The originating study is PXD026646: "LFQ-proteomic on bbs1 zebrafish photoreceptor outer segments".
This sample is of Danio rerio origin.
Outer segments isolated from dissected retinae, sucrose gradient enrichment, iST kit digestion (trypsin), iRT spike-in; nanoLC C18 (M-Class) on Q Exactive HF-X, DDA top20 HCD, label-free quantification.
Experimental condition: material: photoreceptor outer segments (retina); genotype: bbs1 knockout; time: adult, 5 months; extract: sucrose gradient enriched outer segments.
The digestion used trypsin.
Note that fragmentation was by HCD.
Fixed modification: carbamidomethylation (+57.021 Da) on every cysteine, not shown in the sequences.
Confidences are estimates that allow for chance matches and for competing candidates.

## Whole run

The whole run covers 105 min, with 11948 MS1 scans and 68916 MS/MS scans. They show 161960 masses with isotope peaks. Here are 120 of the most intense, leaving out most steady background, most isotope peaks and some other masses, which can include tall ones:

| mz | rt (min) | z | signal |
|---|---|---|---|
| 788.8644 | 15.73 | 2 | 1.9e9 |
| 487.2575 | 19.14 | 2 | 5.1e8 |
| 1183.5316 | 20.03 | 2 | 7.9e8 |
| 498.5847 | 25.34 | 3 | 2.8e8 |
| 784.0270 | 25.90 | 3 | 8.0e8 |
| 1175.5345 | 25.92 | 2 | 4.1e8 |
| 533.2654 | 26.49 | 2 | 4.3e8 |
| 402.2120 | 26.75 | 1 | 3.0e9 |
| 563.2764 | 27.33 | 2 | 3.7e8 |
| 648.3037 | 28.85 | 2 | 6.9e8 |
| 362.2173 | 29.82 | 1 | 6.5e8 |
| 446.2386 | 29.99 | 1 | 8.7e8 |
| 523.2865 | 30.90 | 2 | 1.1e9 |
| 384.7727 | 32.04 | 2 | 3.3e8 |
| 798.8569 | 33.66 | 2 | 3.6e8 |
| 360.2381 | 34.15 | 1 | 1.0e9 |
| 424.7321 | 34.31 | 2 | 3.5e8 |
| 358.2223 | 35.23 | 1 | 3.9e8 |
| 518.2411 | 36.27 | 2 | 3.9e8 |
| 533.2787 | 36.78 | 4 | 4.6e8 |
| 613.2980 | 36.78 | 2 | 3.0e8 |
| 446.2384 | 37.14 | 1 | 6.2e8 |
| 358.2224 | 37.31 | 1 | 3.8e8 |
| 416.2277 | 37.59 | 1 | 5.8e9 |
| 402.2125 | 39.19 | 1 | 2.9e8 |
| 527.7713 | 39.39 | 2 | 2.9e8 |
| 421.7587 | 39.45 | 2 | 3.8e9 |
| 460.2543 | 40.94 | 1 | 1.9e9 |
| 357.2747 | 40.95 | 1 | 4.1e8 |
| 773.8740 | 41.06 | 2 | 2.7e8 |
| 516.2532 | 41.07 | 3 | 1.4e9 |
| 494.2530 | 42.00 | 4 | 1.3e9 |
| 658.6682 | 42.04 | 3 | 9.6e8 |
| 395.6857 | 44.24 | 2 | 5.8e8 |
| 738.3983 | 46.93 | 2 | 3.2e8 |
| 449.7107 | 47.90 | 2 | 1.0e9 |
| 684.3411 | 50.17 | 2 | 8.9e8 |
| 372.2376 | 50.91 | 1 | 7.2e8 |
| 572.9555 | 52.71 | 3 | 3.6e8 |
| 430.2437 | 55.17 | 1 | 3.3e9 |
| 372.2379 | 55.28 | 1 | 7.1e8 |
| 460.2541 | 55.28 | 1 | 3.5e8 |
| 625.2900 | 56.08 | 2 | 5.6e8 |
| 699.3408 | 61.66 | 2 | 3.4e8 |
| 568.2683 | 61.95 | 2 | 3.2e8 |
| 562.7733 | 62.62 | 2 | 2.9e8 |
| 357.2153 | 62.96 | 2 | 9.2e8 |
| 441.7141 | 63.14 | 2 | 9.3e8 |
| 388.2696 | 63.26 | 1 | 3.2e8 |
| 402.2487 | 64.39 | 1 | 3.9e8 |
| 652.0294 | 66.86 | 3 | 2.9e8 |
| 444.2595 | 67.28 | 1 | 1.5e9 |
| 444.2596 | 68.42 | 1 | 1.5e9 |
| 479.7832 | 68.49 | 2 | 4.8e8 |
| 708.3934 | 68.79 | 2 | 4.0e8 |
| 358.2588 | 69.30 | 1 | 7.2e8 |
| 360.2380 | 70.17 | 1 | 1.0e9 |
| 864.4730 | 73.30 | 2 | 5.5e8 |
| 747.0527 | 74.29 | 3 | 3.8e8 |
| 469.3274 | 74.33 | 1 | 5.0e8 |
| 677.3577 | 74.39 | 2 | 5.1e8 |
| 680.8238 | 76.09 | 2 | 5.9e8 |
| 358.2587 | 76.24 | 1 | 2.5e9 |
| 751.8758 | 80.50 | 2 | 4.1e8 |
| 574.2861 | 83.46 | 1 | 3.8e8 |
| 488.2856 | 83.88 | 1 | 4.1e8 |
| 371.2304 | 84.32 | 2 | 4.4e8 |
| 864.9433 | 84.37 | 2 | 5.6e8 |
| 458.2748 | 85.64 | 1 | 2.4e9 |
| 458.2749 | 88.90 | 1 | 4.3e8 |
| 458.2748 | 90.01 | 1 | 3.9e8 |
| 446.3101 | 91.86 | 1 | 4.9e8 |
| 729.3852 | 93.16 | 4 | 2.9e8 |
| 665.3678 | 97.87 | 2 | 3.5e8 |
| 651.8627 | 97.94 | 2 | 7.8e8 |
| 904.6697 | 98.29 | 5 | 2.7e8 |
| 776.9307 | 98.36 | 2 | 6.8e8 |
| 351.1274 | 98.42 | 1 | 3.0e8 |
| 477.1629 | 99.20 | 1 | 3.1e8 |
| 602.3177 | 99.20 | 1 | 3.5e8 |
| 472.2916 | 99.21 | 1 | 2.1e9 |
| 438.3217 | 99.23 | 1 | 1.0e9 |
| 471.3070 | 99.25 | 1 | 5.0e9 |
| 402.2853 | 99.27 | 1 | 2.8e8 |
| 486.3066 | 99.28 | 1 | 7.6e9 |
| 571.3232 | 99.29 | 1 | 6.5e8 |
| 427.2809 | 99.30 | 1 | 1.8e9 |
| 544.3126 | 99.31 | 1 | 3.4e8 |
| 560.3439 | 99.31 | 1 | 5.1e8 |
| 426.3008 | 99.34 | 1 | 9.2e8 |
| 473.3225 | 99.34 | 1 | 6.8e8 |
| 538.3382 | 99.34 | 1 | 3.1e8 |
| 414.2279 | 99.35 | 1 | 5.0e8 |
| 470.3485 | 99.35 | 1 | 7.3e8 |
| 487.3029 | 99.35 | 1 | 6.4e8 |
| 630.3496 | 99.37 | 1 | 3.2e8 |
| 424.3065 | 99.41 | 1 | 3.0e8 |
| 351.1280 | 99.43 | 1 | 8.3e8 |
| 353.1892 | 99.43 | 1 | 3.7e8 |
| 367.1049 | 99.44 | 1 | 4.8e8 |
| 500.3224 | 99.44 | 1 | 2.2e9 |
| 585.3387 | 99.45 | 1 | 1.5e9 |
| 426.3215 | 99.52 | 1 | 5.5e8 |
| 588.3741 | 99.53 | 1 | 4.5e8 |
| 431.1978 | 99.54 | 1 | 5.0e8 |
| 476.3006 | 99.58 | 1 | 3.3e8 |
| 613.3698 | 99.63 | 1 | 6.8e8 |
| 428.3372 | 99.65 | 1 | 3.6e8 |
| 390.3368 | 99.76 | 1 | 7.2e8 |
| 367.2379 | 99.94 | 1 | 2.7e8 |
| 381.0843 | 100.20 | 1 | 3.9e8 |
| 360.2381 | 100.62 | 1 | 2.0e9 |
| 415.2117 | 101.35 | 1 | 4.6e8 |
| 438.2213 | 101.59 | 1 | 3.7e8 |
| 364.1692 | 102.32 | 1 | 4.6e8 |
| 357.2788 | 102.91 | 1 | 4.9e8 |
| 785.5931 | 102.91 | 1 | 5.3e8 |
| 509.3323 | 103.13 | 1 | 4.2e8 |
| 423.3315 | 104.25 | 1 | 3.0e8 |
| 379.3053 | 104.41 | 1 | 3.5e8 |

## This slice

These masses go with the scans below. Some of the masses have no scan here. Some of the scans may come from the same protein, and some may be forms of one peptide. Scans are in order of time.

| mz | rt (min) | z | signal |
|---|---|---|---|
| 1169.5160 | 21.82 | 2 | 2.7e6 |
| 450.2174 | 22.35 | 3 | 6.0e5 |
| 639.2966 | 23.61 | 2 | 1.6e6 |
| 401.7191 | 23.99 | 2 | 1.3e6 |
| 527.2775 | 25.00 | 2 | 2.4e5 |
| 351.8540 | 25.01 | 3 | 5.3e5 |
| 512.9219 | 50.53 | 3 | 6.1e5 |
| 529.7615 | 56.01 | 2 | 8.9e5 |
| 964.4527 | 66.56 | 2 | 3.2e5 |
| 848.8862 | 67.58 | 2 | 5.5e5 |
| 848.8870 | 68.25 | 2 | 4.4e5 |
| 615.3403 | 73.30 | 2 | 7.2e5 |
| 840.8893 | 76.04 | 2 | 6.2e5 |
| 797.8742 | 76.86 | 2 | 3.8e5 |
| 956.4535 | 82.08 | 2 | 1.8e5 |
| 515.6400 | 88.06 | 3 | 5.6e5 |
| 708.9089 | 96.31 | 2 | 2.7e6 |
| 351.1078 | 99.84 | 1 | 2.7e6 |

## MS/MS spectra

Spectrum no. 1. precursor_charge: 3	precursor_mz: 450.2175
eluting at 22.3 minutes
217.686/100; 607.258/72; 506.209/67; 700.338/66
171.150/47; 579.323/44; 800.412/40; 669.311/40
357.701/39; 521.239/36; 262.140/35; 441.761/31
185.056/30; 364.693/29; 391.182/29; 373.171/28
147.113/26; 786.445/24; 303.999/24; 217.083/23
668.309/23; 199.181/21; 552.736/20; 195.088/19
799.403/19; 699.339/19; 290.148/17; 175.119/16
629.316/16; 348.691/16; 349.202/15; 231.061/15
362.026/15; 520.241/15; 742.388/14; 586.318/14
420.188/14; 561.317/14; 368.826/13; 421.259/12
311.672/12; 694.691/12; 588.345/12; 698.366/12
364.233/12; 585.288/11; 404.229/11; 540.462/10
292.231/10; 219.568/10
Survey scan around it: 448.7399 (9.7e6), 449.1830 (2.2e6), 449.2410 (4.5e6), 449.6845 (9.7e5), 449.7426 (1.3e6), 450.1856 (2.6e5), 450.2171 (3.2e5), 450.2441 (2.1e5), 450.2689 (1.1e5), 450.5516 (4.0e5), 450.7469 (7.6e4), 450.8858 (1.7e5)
Best hit: IIHGTGYTDEDK
Probability correct: 0.99
Also possible: none
Protein: a variant or close relative of Guanine nucleotide-binding protein subunit alpha-11b isoform X1 (gna11b, A0AC58GRK9)
Peak identities: 147.113: y1 | 262.140: y2 | 391.182: y3 | 506.209: y4 | 607.258: y5 | 364.233: b3 | 421.259: b4 | 579.323: b6 | 742.388: b7 | 373.171: y3-H2O | 552.736: y10-H2O^2 | 561.317: b6-H2O | 199.181: a2

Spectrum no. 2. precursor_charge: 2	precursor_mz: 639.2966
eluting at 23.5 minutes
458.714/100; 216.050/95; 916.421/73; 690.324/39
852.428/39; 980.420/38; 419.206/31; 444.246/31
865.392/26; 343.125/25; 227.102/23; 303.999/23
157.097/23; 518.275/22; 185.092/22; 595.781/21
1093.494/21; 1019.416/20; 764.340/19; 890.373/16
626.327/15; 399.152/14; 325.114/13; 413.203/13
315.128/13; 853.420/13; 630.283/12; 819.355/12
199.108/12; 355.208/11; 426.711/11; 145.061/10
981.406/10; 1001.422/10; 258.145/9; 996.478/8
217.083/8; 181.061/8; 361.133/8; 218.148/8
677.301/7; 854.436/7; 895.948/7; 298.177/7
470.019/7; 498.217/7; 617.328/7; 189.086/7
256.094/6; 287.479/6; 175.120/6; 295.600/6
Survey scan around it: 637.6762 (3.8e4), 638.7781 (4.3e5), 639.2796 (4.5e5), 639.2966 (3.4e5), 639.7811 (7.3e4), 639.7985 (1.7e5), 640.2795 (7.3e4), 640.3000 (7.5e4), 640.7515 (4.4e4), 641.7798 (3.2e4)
Best hit: SPLDTSAENSEK
Probability correct: 0.99
Also possible: none
Protein: Uncharacterized protein isoform X24 (LOC100001114, A0AC58IST4)
Peak identities: 677.301: y6 | 764.340: y7 | 865.392: y8 | 980.420: y9 | 1093.494: y10 | 595.781: y11^2 | 185.092: b2 | 298.177: b3 | 413.203: b4 | 258.145: y2-H2O | 157.097: a2 | 630.283: precursor-H2O^2 | 315.128: internal AEN
Likely co-fragmented peptide: ESGSPEGDVPM[Oxidation]R/2 at m/z 638.78, with 175.120: y1 | 217.083: b2 | 361.133: b4 | 419.206: y3 | 518.275: y4 | 690.324: y6 | 916.421: y8

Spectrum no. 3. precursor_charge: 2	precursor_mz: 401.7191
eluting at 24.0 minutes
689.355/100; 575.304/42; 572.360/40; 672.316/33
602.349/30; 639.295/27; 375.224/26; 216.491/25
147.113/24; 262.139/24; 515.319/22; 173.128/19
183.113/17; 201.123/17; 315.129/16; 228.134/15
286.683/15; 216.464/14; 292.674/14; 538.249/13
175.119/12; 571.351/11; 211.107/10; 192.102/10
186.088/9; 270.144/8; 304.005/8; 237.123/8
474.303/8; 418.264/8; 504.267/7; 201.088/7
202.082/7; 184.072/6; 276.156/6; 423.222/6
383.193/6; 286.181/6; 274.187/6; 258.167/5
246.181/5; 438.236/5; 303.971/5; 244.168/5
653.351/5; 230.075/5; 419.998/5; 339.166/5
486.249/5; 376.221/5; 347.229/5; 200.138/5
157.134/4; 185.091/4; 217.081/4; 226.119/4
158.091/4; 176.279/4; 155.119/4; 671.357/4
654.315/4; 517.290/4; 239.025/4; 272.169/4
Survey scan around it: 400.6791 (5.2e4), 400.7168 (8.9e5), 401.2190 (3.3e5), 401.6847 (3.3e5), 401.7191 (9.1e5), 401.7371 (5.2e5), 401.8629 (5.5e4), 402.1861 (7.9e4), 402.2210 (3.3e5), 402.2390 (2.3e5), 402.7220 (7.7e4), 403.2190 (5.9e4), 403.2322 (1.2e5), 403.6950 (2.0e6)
Best hit: INAEIDK
Probability correct: 0.99
Also possible: none
Protein: Guanine nucleotide-binding protein subunit alpha-11b isoform X1 (gna11b, A0AC58GRK9)
Peak identities: 147.113: y1 | 262.139: y2 | 375.224: y3 | 504.267: y4 | 575.304: y5 | 228.134: b2 | 672.316: y6-NH3 | 211.107: b2-NH3 | 639.295: b6-NH3 | 200.138: a2 | 158.091: internal NA-CO | 186.088: internal NA | 201.088: internal AE | 315.129: internal NAE

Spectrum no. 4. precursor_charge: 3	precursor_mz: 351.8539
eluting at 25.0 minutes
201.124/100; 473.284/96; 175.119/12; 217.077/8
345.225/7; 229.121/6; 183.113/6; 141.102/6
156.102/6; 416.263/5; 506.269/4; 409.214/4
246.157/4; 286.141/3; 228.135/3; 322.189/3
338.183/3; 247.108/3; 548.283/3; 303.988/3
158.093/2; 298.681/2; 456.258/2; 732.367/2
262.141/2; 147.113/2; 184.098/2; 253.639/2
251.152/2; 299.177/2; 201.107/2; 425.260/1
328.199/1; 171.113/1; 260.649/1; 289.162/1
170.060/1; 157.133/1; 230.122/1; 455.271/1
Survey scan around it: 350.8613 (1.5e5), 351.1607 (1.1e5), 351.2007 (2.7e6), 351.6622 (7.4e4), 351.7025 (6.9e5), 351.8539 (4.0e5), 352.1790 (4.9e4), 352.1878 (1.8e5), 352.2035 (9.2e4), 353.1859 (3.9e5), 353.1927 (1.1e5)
Best hit: ALHPEPAYR
Probability correct: 0.90
Also possible: none
Protein: Transmembrane protein 198 (tmem198ab, Q498W5)
Peak identities: 175.119: y1 | 338.183: y2 | 409.214: y3 | 506.269: y4 | 253.639: y4^2 | 732.367: y6 | 322.189: b3 | 548.283: b5 | 158.093: y1-NH3 | 157.133: a2

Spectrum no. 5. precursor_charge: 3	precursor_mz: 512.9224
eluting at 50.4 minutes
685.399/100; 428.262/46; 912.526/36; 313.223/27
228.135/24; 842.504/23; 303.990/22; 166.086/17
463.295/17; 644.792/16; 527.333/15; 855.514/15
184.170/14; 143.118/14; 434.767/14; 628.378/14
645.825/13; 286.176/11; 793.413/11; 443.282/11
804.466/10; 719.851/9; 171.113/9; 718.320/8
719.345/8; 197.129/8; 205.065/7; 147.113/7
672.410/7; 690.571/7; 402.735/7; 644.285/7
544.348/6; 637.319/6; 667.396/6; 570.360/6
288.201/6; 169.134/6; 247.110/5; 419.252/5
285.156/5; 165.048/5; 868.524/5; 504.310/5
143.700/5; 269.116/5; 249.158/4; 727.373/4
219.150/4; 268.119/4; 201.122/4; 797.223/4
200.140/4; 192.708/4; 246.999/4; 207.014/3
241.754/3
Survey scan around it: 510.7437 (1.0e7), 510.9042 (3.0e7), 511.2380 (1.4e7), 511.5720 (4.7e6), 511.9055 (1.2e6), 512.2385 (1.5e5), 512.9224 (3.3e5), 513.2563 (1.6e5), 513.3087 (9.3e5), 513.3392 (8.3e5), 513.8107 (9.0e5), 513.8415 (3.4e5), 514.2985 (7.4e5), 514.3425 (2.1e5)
Best hit: VM[Oxidation]SFDHPYINAVK
Probability correct: 0.90
Also possible: none
Protein: Guanine nucleotide-binding protein subunit alpha-11b isoform X1 (gna11b, A0AC58GRK9)
Peak identities: 147.113: y1 | 544.348: y5 | 804.466: y7 | 402.735: y7^2 | 645.825: y11^2 | 719.345: y12^2 | 247.110: b2 | 637.319: y11-NH3^2 | 719.851: y12^2+i

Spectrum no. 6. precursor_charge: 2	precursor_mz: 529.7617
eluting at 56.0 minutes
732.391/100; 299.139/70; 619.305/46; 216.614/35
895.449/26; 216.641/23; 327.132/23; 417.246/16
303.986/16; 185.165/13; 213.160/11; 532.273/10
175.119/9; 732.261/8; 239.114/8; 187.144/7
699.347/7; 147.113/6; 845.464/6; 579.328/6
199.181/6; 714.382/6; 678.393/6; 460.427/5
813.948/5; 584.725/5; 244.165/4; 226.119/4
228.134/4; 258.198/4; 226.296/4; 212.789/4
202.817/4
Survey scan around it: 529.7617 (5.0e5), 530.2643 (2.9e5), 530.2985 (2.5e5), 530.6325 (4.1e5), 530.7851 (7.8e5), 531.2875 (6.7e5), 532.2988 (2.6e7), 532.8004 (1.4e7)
Best hit: YYLSDLER
Probability correct: 0.99
Also possible: none
Protein: a variant or close relative of Guanine nucleotide-binding protein subunit alpha-11b isoform X1 (gna11b, A0AC58GRK9)
Peak identities: 175.119: y1 | 417.246: y3 | 532.273: y4 | 619.305: y5 | 732.391: y6 | 895.449: y7 | 327.132: b2 | 714.382: y6-H2O | 299.139: a2

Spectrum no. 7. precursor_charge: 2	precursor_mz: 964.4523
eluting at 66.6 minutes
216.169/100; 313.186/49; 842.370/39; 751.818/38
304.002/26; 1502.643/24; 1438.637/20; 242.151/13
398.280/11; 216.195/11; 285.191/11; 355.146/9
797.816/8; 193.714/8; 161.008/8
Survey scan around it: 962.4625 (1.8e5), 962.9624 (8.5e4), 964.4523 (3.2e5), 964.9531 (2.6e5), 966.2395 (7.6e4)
Best hit: AIGAIPLM[Oxidation]QGEYM[Oxidation]VDCK
Probability correct: 0.60
Also possible: something else, probability 0.40
Protein: Cathepsin D (ctsd, Q8AWD9), if the peptide is right
Peak identities: 1502.643: y12 | 751.818: y12^2 | 242.151: b3 | 313.186: b4 | 1438.637: y12-CH4SO | 285.191: a4

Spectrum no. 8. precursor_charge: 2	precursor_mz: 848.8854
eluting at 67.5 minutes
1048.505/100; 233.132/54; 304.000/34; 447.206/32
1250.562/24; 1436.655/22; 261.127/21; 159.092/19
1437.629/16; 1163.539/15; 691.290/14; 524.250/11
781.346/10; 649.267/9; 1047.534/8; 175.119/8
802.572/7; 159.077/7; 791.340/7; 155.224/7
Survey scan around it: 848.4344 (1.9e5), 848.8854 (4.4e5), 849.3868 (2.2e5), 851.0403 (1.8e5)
Best hit: M[Oxidation]LWSDPGIQEAYDR
Probability correct: 0.99
Also possible: none
Protein: Guanine nucleotide-binding protein subunit alpha-11b isoform X1 (gna11b, A0AC58GRK9)
Peak identities: 175.119: y1 | 524.250: y4 | 781.346: y6 | 1048.505: y9 | 1163.539: y10 | 1250.562: y11 | 1436.655: y12 | 261.127: b2 | 447.206: b3 | 649.267: b5 | 233.132: a2 | 159.092: imm. W

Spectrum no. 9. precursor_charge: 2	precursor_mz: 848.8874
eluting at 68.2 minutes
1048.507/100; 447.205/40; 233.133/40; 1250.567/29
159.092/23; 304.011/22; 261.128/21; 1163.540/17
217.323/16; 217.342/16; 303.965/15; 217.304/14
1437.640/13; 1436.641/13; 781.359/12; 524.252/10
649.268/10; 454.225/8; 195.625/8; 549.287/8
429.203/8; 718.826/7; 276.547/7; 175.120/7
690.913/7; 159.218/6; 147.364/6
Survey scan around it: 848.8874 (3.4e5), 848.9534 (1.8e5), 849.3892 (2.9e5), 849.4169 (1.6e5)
The same precursor as scan 8. Shared peaks include that scan's b5, y1, y4, y6, y9, y10, y11 and y12.
Best hit: M[Oxidation]LWSDPGIQEAYDR
Probability correct: 0.99
Also possible: none
Protein: Guanine nucleotide-binding protein subunit alpha-11b isoform X1 (gna11b, A0AC58GRK9)
Peak identities: 175.120: y1 | 524.252: y4 | 781.359: y6 | 1048.507: y9 | 1163.540: y10 | 1250.567: y11 | 1436.641: y12 | 718.826: y12^2 | 261.128: b2 | 447.205: b3 | 649.268: b5 | 429.203: b3-H2O | 233.133: a2 | 159.092: imm. W | 1437.640: y12+i

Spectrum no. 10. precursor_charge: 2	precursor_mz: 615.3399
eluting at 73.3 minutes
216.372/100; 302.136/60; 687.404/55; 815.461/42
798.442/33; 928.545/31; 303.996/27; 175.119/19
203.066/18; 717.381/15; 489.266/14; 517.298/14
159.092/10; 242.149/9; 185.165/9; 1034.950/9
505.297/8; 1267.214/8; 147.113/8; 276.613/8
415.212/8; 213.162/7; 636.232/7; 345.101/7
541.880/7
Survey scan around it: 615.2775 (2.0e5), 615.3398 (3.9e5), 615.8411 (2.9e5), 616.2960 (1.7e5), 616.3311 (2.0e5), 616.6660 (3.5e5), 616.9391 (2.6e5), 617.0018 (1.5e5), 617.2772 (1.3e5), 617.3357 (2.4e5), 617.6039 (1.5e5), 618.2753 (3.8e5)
Best hit: SDVLQAVEQIK
Probability correct: 0.99
Also possible: none
Protein: Peroxiredoxin-like 2A (selenou1b, A0A8M1NBG2)
Peak identities: 147.113: y1 | 517.298: y4 | 687.404: y6 | 815.461: y7 | 928.545: y8 | 203.066: b2 | 302.136: b3 | 798.442: y7-NH3 | 185.165: internal VL-CO | 213.162: internal VL | 242.149: internal LQ

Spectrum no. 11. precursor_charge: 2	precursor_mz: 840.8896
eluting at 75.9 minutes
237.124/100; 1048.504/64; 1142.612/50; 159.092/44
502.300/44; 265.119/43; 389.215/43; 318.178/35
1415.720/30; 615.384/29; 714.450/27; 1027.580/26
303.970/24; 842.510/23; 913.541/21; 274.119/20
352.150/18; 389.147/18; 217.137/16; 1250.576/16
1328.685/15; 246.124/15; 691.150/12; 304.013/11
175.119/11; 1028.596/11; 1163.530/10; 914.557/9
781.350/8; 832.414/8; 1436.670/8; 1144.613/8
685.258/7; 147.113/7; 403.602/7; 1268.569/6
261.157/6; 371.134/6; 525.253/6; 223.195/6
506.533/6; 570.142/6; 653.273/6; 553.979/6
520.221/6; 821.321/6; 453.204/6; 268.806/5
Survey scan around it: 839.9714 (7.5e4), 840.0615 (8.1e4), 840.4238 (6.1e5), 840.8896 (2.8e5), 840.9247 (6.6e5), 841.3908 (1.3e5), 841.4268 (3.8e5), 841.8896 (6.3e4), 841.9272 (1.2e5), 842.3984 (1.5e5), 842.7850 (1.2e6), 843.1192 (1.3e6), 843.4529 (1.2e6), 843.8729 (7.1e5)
Compared with scan 8, this peptide measures about 15.99 Da lighter. The peaks in common include scan 8's y1, y6, y9, y10, y11 and y12.
Best hit: MLWSDPGIQEAYDR
Probability correct: 0.99
Also possible: none
Protein: Guanine nucleotide-binding protein subunit alpha-11b isoform X1 (gna11b, A0AC58GRK9)
Peak identities: 175.119: y1 | 453.204: y3 | 781.350: y6 | 1048.504: y9 | 1163.530: y10 | 1250.576: y11 | 1436.670: y12 | 217.137: a2 | 371.134: internal WSD-H2O | 389.147: internal WSD | 159.092: imm. W
Likely co-fragmented peptide: TYSWDNAQVILAGNK/2 at m/z 840.42, with 147.113: y1 | 261.157: y2 | 265.119: b2 | 318.178: y3 | 352.150: b3 | 389.215: y4 | 502.300: y5 | 615.384: y6 | 714.450: y7 | 842.510: y8 | 913.541: y9 | 1142.612: y11 | 1415.720: y13

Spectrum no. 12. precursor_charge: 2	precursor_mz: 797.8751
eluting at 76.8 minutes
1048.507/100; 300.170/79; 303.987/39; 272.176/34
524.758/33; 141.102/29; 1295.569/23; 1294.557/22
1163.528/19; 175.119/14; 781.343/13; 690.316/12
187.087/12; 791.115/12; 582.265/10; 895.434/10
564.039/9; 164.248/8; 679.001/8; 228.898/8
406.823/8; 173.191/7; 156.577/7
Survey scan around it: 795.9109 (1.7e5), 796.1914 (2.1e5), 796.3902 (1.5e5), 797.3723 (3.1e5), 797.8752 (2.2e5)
Best hit: LWMDPGIQEAYDR with an M+1 precursor
Probability correct: 0.90
Also possible: none
Protein: a variant or close relative of Guanine nucleotide-binding protein subunit alpha-11b isoform X1 (gna11b, A0AC58GRK9)
Peak identities: 175.119: y1 | 781.343: y6 | 1048.507: y9 | 524.758: y9^2 | 1163.528: y10 | 582.265: y10^2 | 1294.557: y11 | 300.170: b2 | 272.176: a2 | 1295.569: y11+i

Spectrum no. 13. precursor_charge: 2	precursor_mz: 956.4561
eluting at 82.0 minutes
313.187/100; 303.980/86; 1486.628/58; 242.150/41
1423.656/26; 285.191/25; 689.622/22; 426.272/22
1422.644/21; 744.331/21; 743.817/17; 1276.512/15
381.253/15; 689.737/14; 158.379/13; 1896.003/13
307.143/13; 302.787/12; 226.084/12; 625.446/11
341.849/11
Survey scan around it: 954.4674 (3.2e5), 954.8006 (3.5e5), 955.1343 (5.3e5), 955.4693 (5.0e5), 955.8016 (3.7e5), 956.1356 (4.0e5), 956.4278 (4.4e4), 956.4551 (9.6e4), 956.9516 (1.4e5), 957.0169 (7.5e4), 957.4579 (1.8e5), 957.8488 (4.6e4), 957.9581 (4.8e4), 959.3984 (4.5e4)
Best hit: AIGAIPLM[Oxidation]QGEYMVDCK
Probability correct: 0.45
Also possible: AIGAIPLMQGEYM[Oxidation]VDCK, probability 0.45
The peaks do not settle the modification site.
Protein: Cathepsin D (ctsd, Q8AWD9)
Peak identities (best match): 307.143: y2 | 1276.512: y10 | 1486.628: y12 | 743.817: y12^2 | 242.150: b3 | 313.187: b4 | 426.272: b5 | 1422.644: y12-CH4SO | 285.191: a4 | 1423.656: y12-CH4SO+i

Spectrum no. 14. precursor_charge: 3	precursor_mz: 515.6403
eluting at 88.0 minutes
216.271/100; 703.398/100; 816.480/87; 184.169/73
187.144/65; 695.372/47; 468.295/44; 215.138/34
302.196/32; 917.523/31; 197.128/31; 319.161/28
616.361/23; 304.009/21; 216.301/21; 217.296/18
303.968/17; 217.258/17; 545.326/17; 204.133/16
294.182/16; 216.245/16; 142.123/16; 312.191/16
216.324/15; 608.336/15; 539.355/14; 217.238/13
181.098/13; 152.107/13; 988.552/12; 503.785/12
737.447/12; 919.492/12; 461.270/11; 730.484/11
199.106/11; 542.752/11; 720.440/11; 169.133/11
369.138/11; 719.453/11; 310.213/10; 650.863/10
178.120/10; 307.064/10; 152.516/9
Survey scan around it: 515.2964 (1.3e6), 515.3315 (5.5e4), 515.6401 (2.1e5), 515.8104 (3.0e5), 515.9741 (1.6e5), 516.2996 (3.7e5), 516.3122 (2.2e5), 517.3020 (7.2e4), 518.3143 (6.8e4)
Best hit: KVPTLPTISFSLGGK
Probability correct: 0.90
Also possible: none
Protein: Cathepsin D (ctsd, Q8AWD9)
Peak identities: 204.133: y2 | 461.270: y5 | 608.336: y6 | 695.372: y7 | 503.785: y10^2 | 539.355: b5 | 737.447: b7 | 988.552: y10-H2O | 650.863: y13-NH3^2 | 719.453: b7-H2O | 720.440: b7-NH3
Likely co-fragmented peptide: LTLSALLDGK/2 at m/z 515.81, with 215.138: b2 | 319.161: y3 | 545.326: y5 | 616.361: y6 | 703.398: y7 | 816.480: y8 | 917.523: y9

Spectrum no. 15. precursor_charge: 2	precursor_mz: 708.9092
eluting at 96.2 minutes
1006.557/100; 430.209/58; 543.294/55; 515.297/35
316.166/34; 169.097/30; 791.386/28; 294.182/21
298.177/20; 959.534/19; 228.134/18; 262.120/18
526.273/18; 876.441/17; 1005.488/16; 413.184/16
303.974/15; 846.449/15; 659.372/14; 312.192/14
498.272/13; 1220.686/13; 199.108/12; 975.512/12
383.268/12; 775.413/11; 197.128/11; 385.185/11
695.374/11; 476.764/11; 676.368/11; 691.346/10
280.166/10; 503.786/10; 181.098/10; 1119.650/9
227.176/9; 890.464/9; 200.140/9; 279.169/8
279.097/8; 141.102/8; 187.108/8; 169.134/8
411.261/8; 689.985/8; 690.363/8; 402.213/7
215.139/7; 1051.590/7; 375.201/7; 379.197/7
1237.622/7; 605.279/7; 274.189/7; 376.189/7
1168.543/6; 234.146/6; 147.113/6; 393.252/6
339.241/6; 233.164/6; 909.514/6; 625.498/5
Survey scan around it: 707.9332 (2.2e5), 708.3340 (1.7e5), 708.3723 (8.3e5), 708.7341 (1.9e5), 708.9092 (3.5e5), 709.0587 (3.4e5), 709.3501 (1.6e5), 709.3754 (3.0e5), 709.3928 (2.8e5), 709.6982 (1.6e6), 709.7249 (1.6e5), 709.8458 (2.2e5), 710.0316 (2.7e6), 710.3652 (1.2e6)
Relative to scan 14, this peptide measures about 128.10 Da lighter. Recurring here: scan 14's y7 and y10^2. Shifted by that mass: scan 14's b5 to 411.261 (b4 here).
Best hit: VPTLPTISFSLGGK
Probability correct: 0.99
Also possible: none
Protein: Cathepsin D (ctsd, Q8AWD9)
Peak identities: 147.113: y1 | 695.374: y7 | 909.514: y9 | 1006.557: y10 | 503.786: y10^2 | 1119.650: y11 | 1220.686: y12 | 659.372: y13^2 | 197.128: b2 | 298.177: b3 | 411.261: b4 | 187.108: y2-NH3 | 280.166: b3-H2O | 393.252: b4-H2O | 169.134: a2 | 383.268: a4 | 228.134: internal LGG | 294.182: internal PTL-H2O | 312.192: internal PTL
Likely co-fragmented peptide: KLEWAFALYDVDGNGTISK/3 at m/z 709.70, with 234.146: y2 | 676.368: y7 | 775.413: b6 | 846.449: b7 | 890.464: y9 | 959.534: b8 | 1005.488: y10 | 1237.622: b10

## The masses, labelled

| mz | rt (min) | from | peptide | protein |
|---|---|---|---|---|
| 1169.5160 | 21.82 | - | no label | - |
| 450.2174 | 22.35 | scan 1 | IIHGTGYTDEDK | a variant or close relative of gna11b |
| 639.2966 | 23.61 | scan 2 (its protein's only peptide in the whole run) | SPLDTSAENSEK | Uncharacterized protein isoform X24 (A0AC58IST4) (rests on one peptide) |
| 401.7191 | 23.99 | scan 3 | INAEIDK | gna11b |
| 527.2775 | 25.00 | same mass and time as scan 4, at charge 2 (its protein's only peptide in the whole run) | ALHPEPAYR | tmem198ab (rests on one peptide) |
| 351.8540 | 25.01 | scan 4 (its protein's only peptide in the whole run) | ALHPEPAYR | tmem198ab (rests on one peptide) |
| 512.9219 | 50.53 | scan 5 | VM[Oxidation]SFDHPYINAVK | gna11b |
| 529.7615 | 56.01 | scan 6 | YYLSDLER | a variant or close relative of gna11b |
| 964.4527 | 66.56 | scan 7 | AIGAIPLM[Oxidation]QGEYM[Oxidation]VDCK (uncertain) | ctsd, if the peptide is right |
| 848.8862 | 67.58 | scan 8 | M[Oxidation]LWSDPGIQEAYDR | gna11b |
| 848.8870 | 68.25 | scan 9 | M[Oxidation]LWSDPGIQEAYDR | gna11b |
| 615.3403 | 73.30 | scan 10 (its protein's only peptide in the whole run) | SDVLQAVEQIK | selenou1b (rests on one peptide) |
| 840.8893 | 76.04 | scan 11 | MLWSDPGIQEAYDR | gna11b |
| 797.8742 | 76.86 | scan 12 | LWMDPGIQEAYDR with an M+1 precursor | a variant or close relative of gna11b |
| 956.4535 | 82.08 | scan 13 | AIGAIPLM[Oxidation]QGEYMVDCK (site uncertain) | ctsd |
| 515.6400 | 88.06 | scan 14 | KVPTLPTISFSLGGK | ctsd |
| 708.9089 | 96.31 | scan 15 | VPTLPTISFSLGGK | ctsd |
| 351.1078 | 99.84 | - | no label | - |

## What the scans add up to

- Scans 1, 3, 5, 6, 8, 9, 11 and 12: 6 peptides of Guanine nucleotide-binding protein subunit alpha-11b isoform X1 (gna11b, A0AC58GRK9) or of its close relatives.
- Scans 13, 14 and 15: 3 peptides of Cathepsin D (ctsd, Q8AWD9). These scans cover residues 300-331 of its 398 residues. Scan 7 may belong here too.